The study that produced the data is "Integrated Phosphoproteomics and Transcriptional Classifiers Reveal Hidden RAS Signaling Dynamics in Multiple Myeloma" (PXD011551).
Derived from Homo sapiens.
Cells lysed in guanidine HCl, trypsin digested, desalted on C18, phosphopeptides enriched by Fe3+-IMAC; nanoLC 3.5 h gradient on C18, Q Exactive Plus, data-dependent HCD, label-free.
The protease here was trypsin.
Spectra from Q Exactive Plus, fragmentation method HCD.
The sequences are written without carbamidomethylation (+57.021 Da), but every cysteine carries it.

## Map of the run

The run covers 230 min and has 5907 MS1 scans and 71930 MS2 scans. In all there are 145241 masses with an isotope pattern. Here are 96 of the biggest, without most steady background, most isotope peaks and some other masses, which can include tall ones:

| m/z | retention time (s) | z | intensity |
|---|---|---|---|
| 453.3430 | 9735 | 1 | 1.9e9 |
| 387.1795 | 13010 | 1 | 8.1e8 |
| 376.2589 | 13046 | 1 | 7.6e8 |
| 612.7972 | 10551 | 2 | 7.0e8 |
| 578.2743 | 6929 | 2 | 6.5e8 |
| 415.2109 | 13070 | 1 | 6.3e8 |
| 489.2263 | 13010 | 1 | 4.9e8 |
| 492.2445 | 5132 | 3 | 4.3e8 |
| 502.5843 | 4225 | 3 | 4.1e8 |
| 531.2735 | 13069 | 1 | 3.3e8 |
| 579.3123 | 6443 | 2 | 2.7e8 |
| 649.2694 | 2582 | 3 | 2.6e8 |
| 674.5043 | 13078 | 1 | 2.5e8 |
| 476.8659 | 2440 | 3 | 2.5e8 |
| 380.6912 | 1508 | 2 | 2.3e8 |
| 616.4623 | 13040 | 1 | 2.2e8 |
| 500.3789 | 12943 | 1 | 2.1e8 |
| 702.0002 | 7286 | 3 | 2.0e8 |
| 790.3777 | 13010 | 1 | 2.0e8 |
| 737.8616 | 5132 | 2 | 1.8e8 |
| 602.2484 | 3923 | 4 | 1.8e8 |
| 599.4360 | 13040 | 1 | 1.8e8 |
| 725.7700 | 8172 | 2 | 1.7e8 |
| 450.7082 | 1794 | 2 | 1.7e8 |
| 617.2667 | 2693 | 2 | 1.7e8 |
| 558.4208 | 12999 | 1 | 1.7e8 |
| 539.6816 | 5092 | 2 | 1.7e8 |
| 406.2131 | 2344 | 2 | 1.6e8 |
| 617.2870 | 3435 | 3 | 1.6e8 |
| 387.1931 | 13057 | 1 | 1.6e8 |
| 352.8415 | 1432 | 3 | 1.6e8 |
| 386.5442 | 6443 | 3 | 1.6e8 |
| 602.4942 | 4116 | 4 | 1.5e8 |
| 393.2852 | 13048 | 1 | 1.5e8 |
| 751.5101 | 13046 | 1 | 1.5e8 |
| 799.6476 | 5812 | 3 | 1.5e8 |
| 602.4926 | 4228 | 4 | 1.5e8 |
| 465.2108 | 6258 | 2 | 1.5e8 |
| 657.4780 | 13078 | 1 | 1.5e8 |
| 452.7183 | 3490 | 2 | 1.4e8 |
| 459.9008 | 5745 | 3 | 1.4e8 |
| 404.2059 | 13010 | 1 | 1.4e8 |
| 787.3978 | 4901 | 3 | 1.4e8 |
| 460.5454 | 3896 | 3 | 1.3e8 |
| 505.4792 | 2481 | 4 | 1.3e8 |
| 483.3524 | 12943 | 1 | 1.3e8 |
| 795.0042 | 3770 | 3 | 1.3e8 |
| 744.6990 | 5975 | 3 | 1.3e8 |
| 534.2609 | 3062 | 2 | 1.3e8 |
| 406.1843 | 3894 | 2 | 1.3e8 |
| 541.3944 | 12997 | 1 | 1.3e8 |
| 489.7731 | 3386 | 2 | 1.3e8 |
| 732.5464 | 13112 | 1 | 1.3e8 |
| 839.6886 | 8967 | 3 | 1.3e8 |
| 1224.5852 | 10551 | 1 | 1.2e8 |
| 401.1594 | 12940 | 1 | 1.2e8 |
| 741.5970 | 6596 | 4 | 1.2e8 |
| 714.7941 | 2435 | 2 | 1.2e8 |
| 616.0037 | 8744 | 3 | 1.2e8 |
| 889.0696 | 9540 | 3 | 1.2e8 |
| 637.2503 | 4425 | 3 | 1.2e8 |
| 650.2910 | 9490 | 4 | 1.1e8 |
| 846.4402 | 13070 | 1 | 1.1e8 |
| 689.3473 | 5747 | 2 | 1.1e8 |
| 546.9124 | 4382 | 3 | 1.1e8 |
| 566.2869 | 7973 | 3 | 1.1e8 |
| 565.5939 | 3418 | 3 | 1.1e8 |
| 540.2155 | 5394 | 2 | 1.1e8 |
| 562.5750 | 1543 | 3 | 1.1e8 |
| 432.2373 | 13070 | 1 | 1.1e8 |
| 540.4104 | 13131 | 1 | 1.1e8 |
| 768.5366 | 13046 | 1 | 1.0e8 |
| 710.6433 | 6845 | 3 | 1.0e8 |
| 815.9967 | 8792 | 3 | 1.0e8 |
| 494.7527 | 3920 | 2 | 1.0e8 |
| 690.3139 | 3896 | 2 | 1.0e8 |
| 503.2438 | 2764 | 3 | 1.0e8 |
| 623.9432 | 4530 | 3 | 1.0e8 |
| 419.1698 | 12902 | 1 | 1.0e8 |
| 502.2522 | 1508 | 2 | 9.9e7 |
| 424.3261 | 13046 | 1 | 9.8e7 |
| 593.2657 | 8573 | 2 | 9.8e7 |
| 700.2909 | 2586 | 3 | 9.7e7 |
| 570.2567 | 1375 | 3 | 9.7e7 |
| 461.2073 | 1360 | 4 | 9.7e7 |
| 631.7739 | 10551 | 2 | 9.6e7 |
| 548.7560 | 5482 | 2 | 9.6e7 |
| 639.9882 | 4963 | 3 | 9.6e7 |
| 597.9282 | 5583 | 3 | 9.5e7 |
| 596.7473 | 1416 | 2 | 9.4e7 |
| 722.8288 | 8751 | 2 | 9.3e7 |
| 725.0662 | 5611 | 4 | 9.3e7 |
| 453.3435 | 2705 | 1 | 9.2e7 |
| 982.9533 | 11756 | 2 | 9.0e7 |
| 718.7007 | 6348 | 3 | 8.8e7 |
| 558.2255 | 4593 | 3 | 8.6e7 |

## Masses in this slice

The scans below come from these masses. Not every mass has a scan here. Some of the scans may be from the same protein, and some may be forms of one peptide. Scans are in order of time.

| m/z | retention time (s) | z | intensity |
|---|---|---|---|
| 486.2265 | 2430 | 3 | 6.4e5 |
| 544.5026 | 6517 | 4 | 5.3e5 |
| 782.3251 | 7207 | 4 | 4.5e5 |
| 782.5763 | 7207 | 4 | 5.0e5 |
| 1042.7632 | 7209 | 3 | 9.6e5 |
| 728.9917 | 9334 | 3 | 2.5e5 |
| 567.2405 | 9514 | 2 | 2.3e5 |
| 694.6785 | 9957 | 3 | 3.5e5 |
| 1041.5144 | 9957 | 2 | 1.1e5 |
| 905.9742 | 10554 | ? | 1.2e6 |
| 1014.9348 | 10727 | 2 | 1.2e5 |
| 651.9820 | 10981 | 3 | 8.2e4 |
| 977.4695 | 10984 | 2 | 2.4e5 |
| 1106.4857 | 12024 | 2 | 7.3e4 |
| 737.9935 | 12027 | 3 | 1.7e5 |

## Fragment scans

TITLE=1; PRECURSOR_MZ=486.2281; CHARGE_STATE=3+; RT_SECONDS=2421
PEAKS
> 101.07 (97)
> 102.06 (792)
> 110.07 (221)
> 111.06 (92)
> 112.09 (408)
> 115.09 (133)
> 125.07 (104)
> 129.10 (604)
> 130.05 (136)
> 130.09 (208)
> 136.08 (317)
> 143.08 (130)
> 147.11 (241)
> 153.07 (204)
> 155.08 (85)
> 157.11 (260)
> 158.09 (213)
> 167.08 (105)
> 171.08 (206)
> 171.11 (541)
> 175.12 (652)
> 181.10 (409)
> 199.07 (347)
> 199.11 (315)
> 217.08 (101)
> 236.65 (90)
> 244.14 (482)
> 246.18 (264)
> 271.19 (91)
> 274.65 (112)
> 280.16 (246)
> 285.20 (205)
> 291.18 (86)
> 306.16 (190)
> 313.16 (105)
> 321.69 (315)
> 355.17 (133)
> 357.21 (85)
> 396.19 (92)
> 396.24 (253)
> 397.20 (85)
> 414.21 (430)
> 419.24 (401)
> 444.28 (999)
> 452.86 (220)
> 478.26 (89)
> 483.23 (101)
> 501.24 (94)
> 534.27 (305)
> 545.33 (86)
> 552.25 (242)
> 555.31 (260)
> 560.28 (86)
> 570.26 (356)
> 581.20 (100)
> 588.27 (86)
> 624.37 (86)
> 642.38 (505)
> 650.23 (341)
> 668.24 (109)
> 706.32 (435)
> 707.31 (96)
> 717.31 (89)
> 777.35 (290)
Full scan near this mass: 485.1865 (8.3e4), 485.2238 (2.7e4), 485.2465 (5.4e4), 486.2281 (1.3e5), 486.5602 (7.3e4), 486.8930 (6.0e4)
Putative peptide: RSS(ph)TSSEPTPTVK, leaning, 70%; or RSST(ph)SSEPTPTVK, doubtful, 10%; or RSSTS(ph)SEPTPTVK, doubtful, 5%
The peaks do not settle the modification site.
Protein: Cytospin-A (SPECC1L, Q69YQ0)
Fragment assignments for the first candidate:
- 147.11: y1
- 246.18: y2
- 444.28: y4
- 545.33: y5
- 642.38: y6
- 321.69: y6++
- 244.14: b2
- 129.10: y1-H2O
- 130.09: y1-NH3
- 624.37: y6-H2O
- 313.16: b3-H3PO4
- 414.21: b4-H3PO4
- 501.24: b5-H3PO4
- 581.20: b5-H2O
- 588.27: b6-H3PO4
- 668.24: b6-H2O
- 717.31: b7-H3PO4
- 102.06: imm E
- 112.09: imm R-NH3

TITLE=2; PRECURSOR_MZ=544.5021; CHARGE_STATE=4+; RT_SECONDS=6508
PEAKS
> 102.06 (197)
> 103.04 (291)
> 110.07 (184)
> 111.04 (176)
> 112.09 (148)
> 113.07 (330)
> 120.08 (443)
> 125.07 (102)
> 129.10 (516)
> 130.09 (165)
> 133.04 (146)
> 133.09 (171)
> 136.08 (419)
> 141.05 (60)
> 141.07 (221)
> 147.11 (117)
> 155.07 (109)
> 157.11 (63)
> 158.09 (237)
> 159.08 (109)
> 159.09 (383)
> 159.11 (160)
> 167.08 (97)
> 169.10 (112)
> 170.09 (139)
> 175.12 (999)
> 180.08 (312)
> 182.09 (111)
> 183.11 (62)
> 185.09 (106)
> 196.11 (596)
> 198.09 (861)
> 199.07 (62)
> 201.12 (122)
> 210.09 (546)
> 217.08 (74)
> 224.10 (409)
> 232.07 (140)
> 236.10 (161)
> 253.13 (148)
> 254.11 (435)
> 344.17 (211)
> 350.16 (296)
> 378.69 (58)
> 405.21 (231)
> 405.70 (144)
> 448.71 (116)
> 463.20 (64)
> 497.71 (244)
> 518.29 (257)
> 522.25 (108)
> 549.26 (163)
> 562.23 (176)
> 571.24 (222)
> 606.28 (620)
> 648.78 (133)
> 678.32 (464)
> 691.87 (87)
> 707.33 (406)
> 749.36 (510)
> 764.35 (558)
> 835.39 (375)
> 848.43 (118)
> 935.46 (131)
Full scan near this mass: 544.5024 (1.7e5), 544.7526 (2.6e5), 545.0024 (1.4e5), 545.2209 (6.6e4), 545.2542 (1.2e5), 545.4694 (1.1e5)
Putative peptide: S(ph)RKGSSGNASEVSVACLTER, tentative, 40%; or SRKGS(ph)SGNASEVSVACLTER, doubtful, 30%; or SRKGSS(ph)GNASEVSVACLTER, doubtful, 25%
The peaks do not settle the modification site.
Protein: Cytospin-A (SPECC1L, Q69YQ0)
Fragment assignments for the first candidate:
- 175.12: y1
- 405.21: y3
- 518.29: y4
- 678.32: y5
- 749.36: y6
- 848.43: y7
- 935.46: y8
- 463.20: b9++
- 571.24: b11++
- 157.11: y1-H2O
- 158.09: y1-NH3
- 378.69: b8-H3PO4++
- 497.71: b10-H2O++
- 522.25: b11-H3PO4++
- 562.23: b11-H2O++
- 102.06: imm E
- 112.09: imm R-NH3
- 133.04: imm C(cam)

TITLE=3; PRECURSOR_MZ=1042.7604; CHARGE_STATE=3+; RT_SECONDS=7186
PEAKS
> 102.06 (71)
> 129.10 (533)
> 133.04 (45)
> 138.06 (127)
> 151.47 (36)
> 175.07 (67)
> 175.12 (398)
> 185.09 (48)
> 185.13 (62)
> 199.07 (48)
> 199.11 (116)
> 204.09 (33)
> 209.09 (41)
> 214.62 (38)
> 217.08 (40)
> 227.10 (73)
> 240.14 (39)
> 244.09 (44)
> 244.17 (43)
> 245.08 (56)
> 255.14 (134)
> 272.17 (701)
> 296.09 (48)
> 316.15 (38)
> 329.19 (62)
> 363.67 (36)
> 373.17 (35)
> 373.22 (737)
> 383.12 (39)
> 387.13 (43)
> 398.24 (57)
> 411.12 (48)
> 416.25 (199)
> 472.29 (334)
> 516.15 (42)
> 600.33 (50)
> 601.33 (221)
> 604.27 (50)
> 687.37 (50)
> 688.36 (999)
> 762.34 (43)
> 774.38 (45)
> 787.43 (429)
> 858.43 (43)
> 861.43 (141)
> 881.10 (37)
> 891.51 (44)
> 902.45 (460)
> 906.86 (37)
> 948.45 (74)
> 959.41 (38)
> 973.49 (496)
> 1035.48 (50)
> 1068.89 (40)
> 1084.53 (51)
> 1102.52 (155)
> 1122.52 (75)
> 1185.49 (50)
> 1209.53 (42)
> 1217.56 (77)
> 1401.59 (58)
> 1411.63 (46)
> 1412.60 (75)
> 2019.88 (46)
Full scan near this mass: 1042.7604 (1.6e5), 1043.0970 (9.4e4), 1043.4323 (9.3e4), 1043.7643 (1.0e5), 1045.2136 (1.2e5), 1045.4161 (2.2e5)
Putative peptide: KVTSPSSSSSSSSSDSES(ph)DDEADVSEVTPR, fairly confident, 85%; or KVTSPSSSSSSSSSDS(ph)ESDDEADVSEVTPR, doubtful, 10%
The peaks do not settle the modification site.
Protein: Isoform 2 of NADH dehydrogenase [ubiquinone] flavoprotein 3, mitochondrial (NDUFV3, P56181-2)
Fragment assignments for the first candidate:
- 175.12: y1
- 272.17: y2
- 373.22: y3
- 472.29: y4
- 601.33: y5
- 688.36: y6
- 787.43: y7
- 902.45: y8
- 973.49: y9
- 1102.52: y10
- 1217.56: y11
- 416.25: b4
- 600.33: b6
- 687.37: b7
- 861.43: b9
- 948.45: b10
- 1035.48: b11
- 1122.52: b12
- 1411.63: b15
- 255.14: y2-NH3
- 1084.53: y10-H2O
- 906.86: y16-H2O++
- 398.24: b4-H2O
- 1068.89: b21-NH3++
- 175.07: int SS
- 185.09: int SP
- 199.07: int SE-H2O
- 199.11: int TP
- 217.08: int SE
- 245.08: int DE
- 316.15: int VSE
- 102.06: imm E

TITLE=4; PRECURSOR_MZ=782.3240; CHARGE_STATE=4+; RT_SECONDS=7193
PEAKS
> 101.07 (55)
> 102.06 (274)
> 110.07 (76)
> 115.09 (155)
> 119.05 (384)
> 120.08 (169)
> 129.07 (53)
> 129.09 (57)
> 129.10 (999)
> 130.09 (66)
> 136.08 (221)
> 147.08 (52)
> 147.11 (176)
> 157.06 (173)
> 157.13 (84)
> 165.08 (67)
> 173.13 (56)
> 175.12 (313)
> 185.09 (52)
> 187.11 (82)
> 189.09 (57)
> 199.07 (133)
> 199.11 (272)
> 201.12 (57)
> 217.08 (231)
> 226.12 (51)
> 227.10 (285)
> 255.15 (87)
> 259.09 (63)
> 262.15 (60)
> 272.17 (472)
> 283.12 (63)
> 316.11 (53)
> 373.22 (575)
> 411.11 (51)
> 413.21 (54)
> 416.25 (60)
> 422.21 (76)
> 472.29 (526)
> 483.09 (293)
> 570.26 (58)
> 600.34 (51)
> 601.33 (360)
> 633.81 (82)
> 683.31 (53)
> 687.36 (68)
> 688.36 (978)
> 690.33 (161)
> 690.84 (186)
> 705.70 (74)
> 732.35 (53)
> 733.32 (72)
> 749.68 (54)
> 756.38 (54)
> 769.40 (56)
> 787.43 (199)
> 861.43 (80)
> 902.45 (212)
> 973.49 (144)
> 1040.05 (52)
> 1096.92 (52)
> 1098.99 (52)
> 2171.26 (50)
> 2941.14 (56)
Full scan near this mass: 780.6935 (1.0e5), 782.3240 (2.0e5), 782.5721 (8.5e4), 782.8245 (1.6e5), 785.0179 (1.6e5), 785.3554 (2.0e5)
Putative peptide: KVTSPSSSSS(ph)SSSSDSESDDEADVSEVTPR, doubtful, 15%; or KVTSPSSSSSS(ph)SSSDSESDDEADVSEVTPR, doubtful, 10%; or KVTSPSSSSSSS(ph)SSDSESDDEADVSEVTPR, doubtful, 10%; or KVTSPSSSSSSSS(ph)SDSESDDEADVSEVTPR, doubtful, 10%
The peaks do not settle the modification site.
Protein: Isoform 2 of NADH dehydrogenase [ubiquinone] flavoprotein 3, mitochondrial (NDUFV3, P56181-2), if the peptide is right
Fragment assignments for the first candidate:
- 175.12: y1
- 272.17: y2
- 373.22: y3
- 472.29: y4
- 601.33: y5
- 688.36: y6
- 787.43: y7
- 902.45: y8
- 973.49: y9
- 416.25: b4
- 600.34: b6
- 687.36: b7
- 861.43: b9
- 255.15: y2-NH3
- 756.38: b8-H2O
- 422.21: b9-H2O++
- 173.13: int VT-CO
- 185.09: int SP
- 187.11: int VS
- 189.09: int TS
- 199.07: int SE-H2O
- 199.11: int TP
- 201.12: int VT
- 217.08: int SE
- 316.11: int DEA
- 102.06: imm E

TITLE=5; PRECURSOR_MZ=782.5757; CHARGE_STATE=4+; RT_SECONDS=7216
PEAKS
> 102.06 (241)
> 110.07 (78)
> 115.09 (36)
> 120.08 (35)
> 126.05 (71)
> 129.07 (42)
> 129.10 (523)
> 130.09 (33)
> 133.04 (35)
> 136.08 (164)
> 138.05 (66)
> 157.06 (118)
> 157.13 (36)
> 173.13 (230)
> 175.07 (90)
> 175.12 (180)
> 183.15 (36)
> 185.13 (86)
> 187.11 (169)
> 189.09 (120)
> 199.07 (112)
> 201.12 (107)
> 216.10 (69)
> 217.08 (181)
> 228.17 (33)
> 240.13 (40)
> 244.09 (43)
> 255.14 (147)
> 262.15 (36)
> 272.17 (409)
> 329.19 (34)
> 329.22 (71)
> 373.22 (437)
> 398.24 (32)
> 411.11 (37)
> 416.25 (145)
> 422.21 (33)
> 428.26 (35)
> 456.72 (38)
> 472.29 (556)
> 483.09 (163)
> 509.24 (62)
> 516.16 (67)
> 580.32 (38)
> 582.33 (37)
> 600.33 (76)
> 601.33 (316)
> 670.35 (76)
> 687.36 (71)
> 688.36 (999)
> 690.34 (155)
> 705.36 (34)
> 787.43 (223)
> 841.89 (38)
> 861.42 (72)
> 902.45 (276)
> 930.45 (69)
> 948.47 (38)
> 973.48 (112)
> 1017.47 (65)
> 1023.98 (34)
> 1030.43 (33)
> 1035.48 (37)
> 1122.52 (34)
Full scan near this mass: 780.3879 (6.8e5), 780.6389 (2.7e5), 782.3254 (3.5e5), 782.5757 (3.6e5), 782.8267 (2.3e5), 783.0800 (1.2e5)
Putative peptide: KVTSPSSSSSSSSSDSES(ph)DDEADVSEVTPR with an M+1 precursor, doubtful, 20%; or KVTSPSSSSSSSSSDS(ph)ESDDEADVSEVTPR with an M+1 precursor, doubtful, 15%; or KVTSPSSSSSSSS(ph)SDSESDDEADVSEVTPR with an M+1 precursor, doubtful, 15%; or KVTSPSSSSSSSSS(ph)DSESDDEADVSEVTPR with an M+1 precursor, doubtful, 15%
The peaks do not settle the modification site.
Protein: Isoform 2 of NADH dehydrogenase [ubiquinone] flavoprotein 3, mitochondrial (NDUFV3, P56181-2), if the peptide is right
Fragment assignments for the first candidate:
- 175.12: y1
- 272.17: y2
- 373.22: y3
- 472.29: y4
- 601.33: y5
- 688.36: y6
- 787.43: y7
- 902.45: y8
- 973.48: y9
- 228.17: b2
- 329.22: b3
- 416.25: b4
- 600.33: b6
- 687.36: b7
- 861.42: b9
- 948.47: b10
- 1035.48: b11
- 1122.52: b12
- 255.14: y2-NH3
- 398.24: b4-H2O
- 582.33: b6-H2O
- 422.21: b9-H2O++
- 930.45: b10-H2O
- 1017.47: b11-H2O
- 509.24: b11-H2O++
- 157.06: int SS-H2O
- 173.13: int VT-CO
- 175.07: int SS
- 187.11: int VS
- 189.09: int TS
- 199.07: int SE-H2O
- 201.12: int VT
- 217.08: int SE
- 102.06: imm E

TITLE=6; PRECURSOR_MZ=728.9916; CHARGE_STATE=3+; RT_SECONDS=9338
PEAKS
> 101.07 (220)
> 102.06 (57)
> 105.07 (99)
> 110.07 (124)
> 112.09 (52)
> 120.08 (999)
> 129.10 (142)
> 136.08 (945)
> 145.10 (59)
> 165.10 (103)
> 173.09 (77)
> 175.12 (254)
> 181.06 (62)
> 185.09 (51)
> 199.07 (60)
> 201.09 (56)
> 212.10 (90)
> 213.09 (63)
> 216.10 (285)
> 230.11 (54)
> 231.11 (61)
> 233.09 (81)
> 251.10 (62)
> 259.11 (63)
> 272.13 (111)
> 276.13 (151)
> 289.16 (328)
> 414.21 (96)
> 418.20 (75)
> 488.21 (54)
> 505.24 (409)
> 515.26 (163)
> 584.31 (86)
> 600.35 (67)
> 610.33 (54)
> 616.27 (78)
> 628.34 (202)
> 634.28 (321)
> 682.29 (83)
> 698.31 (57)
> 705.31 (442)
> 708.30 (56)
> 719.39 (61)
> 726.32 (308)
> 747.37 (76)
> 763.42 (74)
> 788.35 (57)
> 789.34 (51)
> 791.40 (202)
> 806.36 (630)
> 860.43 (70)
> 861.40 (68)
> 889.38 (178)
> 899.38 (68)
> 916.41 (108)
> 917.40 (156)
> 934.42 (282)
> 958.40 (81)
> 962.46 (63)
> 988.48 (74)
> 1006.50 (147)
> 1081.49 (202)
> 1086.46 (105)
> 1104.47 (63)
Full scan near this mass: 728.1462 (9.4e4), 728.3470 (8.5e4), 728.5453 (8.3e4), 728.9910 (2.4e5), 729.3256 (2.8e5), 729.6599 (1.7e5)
Putative peptide: RSTS(ph)TLYSQFQTAESENR, tentative, 45%; or RS(ph)TSTLYSQFQTAESENR, doubtful, 30%; or RST(ph)STLYSQFQTAESENR, doubtful, 20%; or RSTST(ph)LYSQFQTAESENR, doubtful, 5%
The peaks do not settle the modification site.
Protein: Myotubularin-related protein 5 (SBF1, O95248)
Fragment assignments for the first candidate:
- 175.12: y1
- 289.16: y2
- 418.20: y3
- 505.24: y4
- 634.28: y5
- 705.31: y6
- 806.36: y7
- 934.42: y8
- 1081.49: y9
- 726.32: b6
- 889.38: b7
- 1104.47: b9
- 272.13: y2-NH3
- 488.21: y4-NH3
- 616.27: y5-H2O
- 788.35: y7-H2O
- 789.34: y7-NH3
- 916.41: y8-H2O
- 917.40: y8-NH3
- 414.21: b4-H3PO4
- 515.26: b5-H3PO4
- 628.34: b6-H3PO4
- 708.30: b6-H2O
- 791.40: b7-H3PO4
- 958.40: b8-H2O
- 1006.50: b9-H3PO4
- 1086.46: b9-H2O
- 145.10: int TA-CO
- 173.09: int TA
- 201.09: int AE
- 216.10: int SQ
- 233.09: int YS-H2O
- 251.10: int YS
- 276.13: int QF
- 101.07: imm Q
- 102.06: imm E
- 112.09: imm R-NH3
- 120.08: imm F
- 136.08: imm Y

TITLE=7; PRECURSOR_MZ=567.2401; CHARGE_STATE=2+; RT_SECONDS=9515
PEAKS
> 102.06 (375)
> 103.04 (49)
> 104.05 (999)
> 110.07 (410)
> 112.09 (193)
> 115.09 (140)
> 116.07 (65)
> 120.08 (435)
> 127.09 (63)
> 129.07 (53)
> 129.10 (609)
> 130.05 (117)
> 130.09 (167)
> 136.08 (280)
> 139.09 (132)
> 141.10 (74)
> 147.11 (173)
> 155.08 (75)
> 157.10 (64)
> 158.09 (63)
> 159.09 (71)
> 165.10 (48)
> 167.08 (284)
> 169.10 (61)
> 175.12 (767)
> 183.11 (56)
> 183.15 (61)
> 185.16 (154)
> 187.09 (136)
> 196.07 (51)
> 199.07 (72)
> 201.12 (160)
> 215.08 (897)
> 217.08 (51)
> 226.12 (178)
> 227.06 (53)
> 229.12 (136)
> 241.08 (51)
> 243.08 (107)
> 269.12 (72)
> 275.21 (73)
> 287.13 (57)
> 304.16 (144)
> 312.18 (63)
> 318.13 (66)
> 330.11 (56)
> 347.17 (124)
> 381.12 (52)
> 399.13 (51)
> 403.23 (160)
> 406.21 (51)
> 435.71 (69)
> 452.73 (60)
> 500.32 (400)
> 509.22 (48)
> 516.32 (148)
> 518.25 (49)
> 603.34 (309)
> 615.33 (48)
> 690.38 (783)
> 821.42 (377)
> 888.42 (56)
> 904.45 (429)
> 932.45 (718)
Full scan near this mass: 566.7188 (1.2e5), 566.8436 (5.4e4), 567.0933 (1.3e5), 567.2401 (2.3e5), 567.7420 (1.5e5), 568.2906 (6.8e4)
Putative peptide: MT(ph)MSSLVER, confident, 99%
Protein: Myotubularin-related protein 5 (SBF1, O95248)
Fragment assignments:
- 175.12: y1
- 304.16: y2
- 403.23: y3
- 516.32: y4
- 603.34: y5
- 690.38: y6
- 821.42: y7
- 158.09: y1-NH3
- 287.13: y2-NH3
- 904.45: y8-H3PO4
- 452.73: y8-H3PO4++
- 215.08: b2-H3PO4
- 518.25: precursor-H3PO4++
- 183.11: int SL-H2O
- 201.12: int SL
- 229.12: int VE
- 102.06: imm E
- 104.05: imm M
- 112.09: imm R-NH3

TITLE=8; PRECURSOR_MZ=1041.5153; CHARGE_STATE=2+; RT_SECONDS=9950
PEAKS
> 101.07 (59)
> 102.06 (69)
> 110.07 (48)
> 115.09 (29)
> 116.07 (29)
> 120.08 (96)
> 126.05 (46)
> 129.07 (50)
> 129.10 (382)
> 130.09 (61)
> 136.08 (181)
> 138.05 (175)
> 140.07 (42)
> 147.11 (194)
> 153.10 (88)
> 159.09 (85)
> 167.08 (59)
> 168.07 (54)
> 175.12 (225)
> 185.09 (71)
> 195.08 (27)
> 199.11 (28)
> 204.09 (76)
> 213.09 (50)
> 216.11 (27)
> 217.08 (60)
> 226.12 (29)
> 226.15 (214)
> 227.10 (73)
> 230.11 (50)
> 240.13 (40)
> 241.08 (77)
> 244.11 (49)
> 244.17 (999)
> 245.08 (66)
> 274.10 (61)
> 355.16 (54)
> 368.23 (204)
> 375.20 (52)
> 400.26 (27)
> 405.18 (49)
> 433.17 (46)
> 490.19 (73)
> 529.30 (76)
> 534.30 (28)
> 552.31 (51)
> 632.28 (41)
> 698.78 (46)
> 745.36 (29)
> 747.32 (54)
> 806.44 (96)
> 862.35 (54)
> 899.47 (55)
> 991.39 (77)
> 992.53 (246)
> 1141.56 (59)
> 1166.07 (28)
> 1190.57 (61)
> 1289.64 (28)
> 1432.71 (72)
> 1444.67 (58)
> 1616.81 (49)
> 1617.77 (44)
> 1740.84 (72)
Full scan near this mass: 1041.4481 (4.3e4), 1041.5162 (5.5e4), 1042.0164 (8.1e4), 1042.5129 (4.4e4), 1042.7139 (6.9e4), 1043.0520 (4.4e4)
Putative peptide: KVAS(ph)PSPSGSVLFTDEGVPK, fairly confident, 90%
Protein: Isoform 2 of NADH dehydrogenase [ubiquinone] flavoprotein 3, mitochondrial (NDUFV3, P56181-2)
Fragment assignments:
- 147.11: y1
- 244.17: y2
- 400.26: y4
- 529.30: y5
- 745.36: y7
- 1432.71: y14
- 1616.81: y16
- 1190.57: b12
- 129.10: y1-H2O
- 130.09: y1-NH3
- 226.15: y2-H2O
- 368.23: b4-H3PO4
- 552.31: b6-H3PO4
- 632.28: b6-H2O
- 992.53: precursor-H3PO4++
- 102.06: imm E
- 120.08: imm F

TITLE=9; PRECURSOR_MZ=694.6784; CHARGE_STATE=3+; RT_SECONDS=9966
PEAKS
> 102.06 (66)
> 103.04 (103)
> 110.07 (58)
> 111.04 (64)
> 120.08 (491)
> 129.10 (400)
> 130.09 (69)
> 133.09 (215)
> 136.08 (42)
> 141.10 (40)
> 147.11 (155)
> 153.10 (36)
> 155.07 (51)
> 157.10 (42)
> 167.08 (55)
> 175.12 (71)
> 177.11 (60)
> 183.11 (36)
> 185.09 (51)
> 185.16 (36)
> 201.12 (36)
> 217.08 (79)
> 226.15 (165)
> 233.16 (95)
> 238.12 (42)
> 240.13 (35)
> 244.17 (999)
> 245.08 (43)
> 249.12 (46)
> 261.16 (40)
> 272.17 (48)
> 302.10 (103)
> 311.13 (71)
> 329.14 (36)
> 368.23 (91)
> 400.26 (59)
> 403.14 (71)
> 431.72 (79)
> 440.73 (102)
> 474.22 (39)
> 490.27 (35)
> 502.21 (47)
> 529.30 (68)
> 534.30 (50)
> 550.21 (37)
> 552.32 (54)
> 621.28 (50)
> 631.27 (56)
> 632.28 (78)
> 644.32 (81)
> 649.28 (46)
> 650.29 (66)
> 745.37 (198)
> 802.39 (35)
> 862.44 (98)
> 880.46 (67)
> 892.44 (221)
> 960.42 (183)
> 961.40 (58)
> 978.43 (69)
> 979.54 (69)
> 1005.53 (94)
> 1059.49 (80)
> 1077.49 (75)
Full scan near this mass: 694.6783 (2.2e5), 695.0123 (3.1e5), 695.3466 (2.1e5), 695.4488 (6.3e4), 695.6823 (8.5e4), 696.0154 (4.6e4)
Same neutral mass as scan 8, in a different charge state and at about the same time. The peaks in common include that scan's y1, y2, y4, y5 and y7.
Putative peptide: KVAS(ph)PSPSGSVLFTDEGVPK, fairly confident, 85%; or KVASPS(ph)PSGSVLFTDEGVPK, doubtful, 15%
The peaks do not settle the modification site.
Protein: Isoform 2 of NADH dehydrogenase [ubiquinone] flavoprotein 3, mitochondrial (NDUFV3, P56181-2)
Fragment assignments for the first candidate:
- 147.11: y1
- 244.17: y2
- 400.26: y4
- 529.30: y5
- 644.32: y6
- 745.37: y7
- 892.44: y8
- 1005.53: y9
- 650.29: b6
- 978.43: b10
- 1077.49: b11
- 129.10: y1-H2O
- 130.09: y1-NH3
- 226.15: y2-H2O
- 141.10: b3-H2O++
- 368.23: b4-H3PO4
- 552.32: b6-H3PO4
- 632.28: b6-H2O
- 880.46: b10-H3PO4
- 960.42: b10-H2O
- 961.40: b10-NH3
- 440.73: b10-H3PO4++
- 1059.49: b11-H2O
- 490.27: b11-H3PO4++
- 157.10: int GV
- 167.08: int PS-H2O
- 185.09: int PS
- 217.08: int TD
- 233.16: int LF-CO
- 245.08: int DE
- 249.12: int FT
- 261.16: int LF
- 302.10: int DEG
- 329.14: int SPSG
- 403.14: int TDEG
- 102.06: imm E
- 120.08: imm F

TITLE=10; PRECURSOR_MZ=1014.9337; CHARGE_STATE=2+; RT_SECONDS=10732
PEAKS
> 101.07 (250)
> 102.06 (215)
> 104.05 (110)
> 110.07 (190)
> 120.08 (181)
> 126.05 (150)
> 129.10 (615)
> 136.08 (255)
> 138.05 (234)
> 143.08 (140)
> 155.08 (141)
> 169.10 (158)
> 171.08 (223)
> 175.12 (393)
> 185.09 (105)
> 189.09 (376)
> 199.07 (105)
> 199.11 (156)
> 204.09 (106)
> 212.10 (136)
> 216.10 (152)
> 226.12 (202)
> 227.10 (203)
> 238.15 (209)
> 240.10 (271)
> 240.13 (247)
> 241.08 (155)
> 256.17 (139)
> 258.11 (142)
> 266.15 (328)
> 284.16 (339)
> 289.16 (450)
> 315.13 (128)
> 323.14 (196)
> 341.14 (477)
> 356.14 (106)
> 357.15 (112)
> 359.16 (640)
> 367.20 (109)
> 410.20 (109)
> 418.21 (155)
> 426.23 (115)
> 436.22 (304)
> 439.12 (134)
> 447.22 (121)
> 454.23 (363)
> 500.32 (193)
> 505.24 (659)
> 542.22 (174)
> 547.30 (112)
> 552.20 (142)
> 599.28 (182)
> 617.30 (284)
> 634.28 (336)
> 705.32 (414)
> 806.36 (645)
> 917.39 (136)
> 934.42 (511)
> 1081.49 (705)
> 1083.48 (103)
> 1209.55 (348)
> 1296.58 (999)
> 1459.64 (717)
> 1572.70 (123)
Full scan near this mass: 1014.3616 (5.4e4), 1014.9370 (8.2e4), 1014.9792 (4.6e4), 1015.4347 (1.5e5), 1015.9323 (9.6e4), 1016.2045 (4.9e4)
Putative peptide: STS(ph)TLYSQFQTAESENR, leaning, 75%; or ST(ph)STLYSQFQTAESENR, doubtful, 10%; or S(ph)TSTLYSQFQTAESENR, doubtful, 5%; or STST(ph)LYSQFQTAESENR, doubtful, 5%
The peaks do not settle the modification site.
Protein: Myotubularin-related protein 5 (SBF1, O95248)
Fragment assignments for the first candidate:
- 175.12: y1
- 289.16: y2
- 418.21: y3
- 505.24: y4
- 634.28: y5
- 705.32: y6
- 806.36: y7
- 934.42: y8
- 1081.49: y9
- 1209.55: y10
- 1296.58: y11
- 1459.64: y12
- 189.09: b2
- 917.39: y8-NH3
- 171.08: b2-H2O
- 258.11: b3-H3PO4
- 359.16: b4-H3PO4
- 439.12: b4-H2O
- 552.20: b5-H2O
- 216.10: int SQ
- 101.07: imm Q
- 102.06: imm E
- 120.08: imm F
- 136.08: imm Y

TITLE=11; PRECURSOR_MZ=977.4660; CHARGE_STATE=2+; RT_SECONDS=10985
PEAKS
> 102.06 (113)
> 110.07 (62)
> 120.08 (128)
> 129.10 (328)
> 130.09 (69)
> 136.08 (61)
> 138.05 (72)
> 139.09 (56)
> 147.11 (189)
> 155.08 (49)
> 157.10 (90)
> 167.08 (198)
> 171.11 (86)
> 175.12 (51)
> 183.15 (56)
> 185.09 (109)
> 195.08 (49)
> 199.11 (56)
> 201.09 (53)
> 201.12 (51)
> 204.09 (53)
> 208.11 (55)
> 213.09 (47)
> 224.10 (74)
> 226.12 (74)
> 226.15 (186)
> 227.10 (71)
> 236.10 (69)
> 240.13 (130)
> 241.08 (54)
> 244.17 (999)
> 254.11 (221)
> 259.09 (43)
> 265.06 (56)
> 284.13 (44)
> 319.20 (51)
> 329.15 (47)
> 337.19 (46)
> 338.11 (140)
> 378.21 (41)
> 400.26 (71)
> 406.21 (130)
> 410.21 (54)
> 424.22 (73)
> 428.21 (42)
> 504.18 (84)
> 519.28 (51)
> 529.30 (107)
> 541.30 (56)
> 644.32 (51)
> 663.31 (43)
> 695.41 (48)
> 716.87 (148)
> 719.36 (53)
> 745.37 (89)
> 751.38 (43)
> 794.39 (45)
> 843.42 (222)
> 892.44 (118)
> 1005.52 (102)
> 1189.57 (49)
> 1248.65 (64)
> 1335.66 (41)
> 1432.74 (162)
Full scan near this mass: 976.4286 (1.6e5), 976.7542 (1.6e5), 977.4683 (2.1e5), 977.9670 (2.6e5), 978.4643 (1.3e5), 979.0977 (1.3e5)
Against scan 9, the neutral mass is about 128.10 Da lighter. Shared peaks include scan 9's y1, y2, y4, y5, y6, y7, y8 and y9.
Putative peptide: VAS(ph)PSPSGSVLFTDEGVPK, fairly confident, 90%; or VASPS(ph)PSGSVLFTDEGVPK, doubtful, 5%
The peaks do not settle the modification site.
Protein: Isoform 2 of NADH dehydrogenase [ubiquinone] flavoprotein 3, mitochondrial (NDUFV3, P56181-2)
Fragment assignments for the first candidate:
- 147.11: y1
- 244.17: y2
- 400.26: y4
- 529.30: y5
- 644.32: y6
- 745.37: y7
- 892.44: y8
- 1005.52: y9
- 1248.65: y12
- 1432.74: y14
- 716.87: y14++
- 171.11: b2
- 338.11: b3
- 129.10: y1-H2O
- 130.09: y1-NH3
- 226.15: y2-H2O
- 751.38: y15-H2O++
- 843.42: y17-H3PO4++
- 240.13: b3-H3PO4
- 337.19: b4-H3PO4
- 424.22: b5-H3PO4
- 504.18: b5-H2O
- 157.10: int GV
- 167.08: int PS-H2O
- 185.09: int PS
- 265.06: int S(ph)P
- 329.15: int SPSG
- 428.21: int PSGSV
- 541.30: int PSGSVL
- 102.06: imm E
- 120.08: imm F

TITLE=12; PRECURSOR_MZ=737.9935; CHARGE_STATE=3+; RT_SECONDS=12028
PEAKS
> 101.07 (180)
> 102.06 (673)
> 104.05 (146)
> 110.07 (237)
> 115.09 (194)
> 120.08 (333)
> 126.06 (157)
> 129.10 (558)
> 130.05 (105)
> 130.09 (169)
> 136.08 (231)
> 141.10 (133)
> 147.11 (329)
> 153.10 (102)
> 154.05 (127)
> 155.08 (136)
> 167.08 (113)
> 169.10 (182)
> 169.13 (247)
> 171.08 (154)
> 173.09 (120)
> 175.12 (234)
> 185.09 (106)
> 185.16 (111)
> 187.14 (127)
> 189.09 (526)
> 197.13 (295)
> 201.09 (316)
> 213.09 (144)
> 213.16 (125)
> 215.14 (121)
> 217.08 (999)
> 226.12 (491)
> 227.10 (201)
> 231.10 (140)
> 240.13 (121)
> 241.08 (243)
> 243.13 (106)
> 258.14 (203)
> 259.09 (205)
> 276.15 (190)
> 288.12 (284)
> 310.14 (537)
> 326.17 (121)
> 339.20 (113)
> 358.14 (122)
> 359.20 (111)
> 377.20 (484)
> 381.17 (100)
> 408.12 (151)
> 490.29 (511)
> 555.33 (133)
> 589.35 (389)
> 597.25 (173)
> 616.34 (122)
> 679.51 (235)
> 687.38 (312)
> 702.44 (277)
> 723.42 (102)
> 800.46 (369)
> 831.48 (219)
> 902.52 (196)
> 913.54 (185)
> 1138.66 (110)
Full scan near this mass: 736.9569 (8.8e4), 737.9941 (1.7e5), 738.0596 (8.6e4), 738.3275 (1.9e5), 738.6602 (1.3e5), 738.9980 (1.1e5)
Putative peptide: SEAPET(ph)PMEEEAELVLTEK, confident, 99%
Protein: RRP12-like protein (RRP12, Q5JTH9)
Fragment assignments:
- 147.11: y1
- 276.15: y2
- 377.20: y3
- 490.29: y4
- 589.35: y5
- 702.44: y6
- 831.48: y7
- 902.52: y8
- 217.08: b2
- 288.12: b3
- 129.10: y1-H2O
- 130.09: y1-NH3
- 258.14: y2-H2O
- 597.25: b6-H3PO4
- 189.09: a2
- 358.14: int PME
- 408.12: int PET(ph)
- 102.06: imm E
- 104.05: imm M

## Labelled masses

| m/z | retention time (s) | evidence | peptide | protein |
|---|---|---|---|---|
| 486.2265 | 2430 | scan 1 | RSS(ph)TSSEPTPTVK (site uncertain) | SPECC1L |
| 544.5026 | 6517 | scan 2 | S(ph)RKGSSGNASEVSVACLTER (site uncertain) | SPECC1L |
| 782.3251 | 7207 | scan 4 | KVTSPSSSSS(ph)SSSSDSESDDEADVSEVTPR (only a guess) | NDUFV3, if the peptide is right |
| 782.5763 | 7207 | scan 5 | KVTSPSSSSSSSSSDSES(ph)DDEADVSEVTPR with an M+1 precursor (only a guess) | NDUFV3, if the peptide is right |
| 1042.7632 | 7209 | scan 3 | KVTSPSSSSSSSSSDSES(ph)DDEADVSEVTPR (site uncertain) | NDUFV3 |
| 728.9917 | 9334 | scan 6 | RSTS(ph)TLYSQFQTAESENR (site uncertain) | SBF1 |
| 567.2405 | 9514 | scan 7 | MT(ph)MSSLVER | SBF1 |
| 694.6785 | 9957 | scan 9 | KVAS(ph)PSPSGSVLFTDEGVPK (site uncertain) | NDUFV3 |
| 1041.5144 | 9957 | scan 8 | KVAS(ph)PSPSGSVLFTDEGVPK | NDUFV3 |
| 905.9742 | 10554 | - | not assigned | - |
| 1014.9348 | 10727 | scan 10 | STS(ph)TLYSQFQTAESENR (site uncertain) | SBF1 |
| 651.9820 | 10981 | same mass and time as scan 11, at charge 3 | VAS(ph)PSPSGSVLFTDEGVPK (site uncertain) | NDUFV3 |
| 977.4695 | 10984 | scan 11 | VAS(ph)PSPSGSVLFTDEGVPK (site uncertain) | NDUFV3 |
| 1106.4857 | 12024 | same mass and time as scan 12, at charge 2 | SEAPET(ph)PMEEEAELVLTEK | RRP12 |
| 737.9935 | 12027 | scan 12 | SEAPET(ph)PMEEEAELVLTEK | RRP12 |

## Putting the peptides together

- Scans 1 and 2: 2 peptides of Cytospin-A (SPECC1L, Q69YQ0). These scans cover residues 380-399 and 830-842 of its 1117 residues.
- Scans 3, 8, 9 and 11: 3 peptides of Isoform 2 of NADH dehydrogenase [ubiquinone] flavoprotein 3, mitochondrial (NDUFV3, P56181-2). These scans cover residues 95-114 and 147-176 of its 473 residues. Scans 4 and 5 may belong here too.
- Scans 6, 7 and 10: 3 peptides of Myotubularin-related protein 5 (SBF1, O95248). These scans cover residues 1117-1125 and 1746-1763 of its 1868 residues.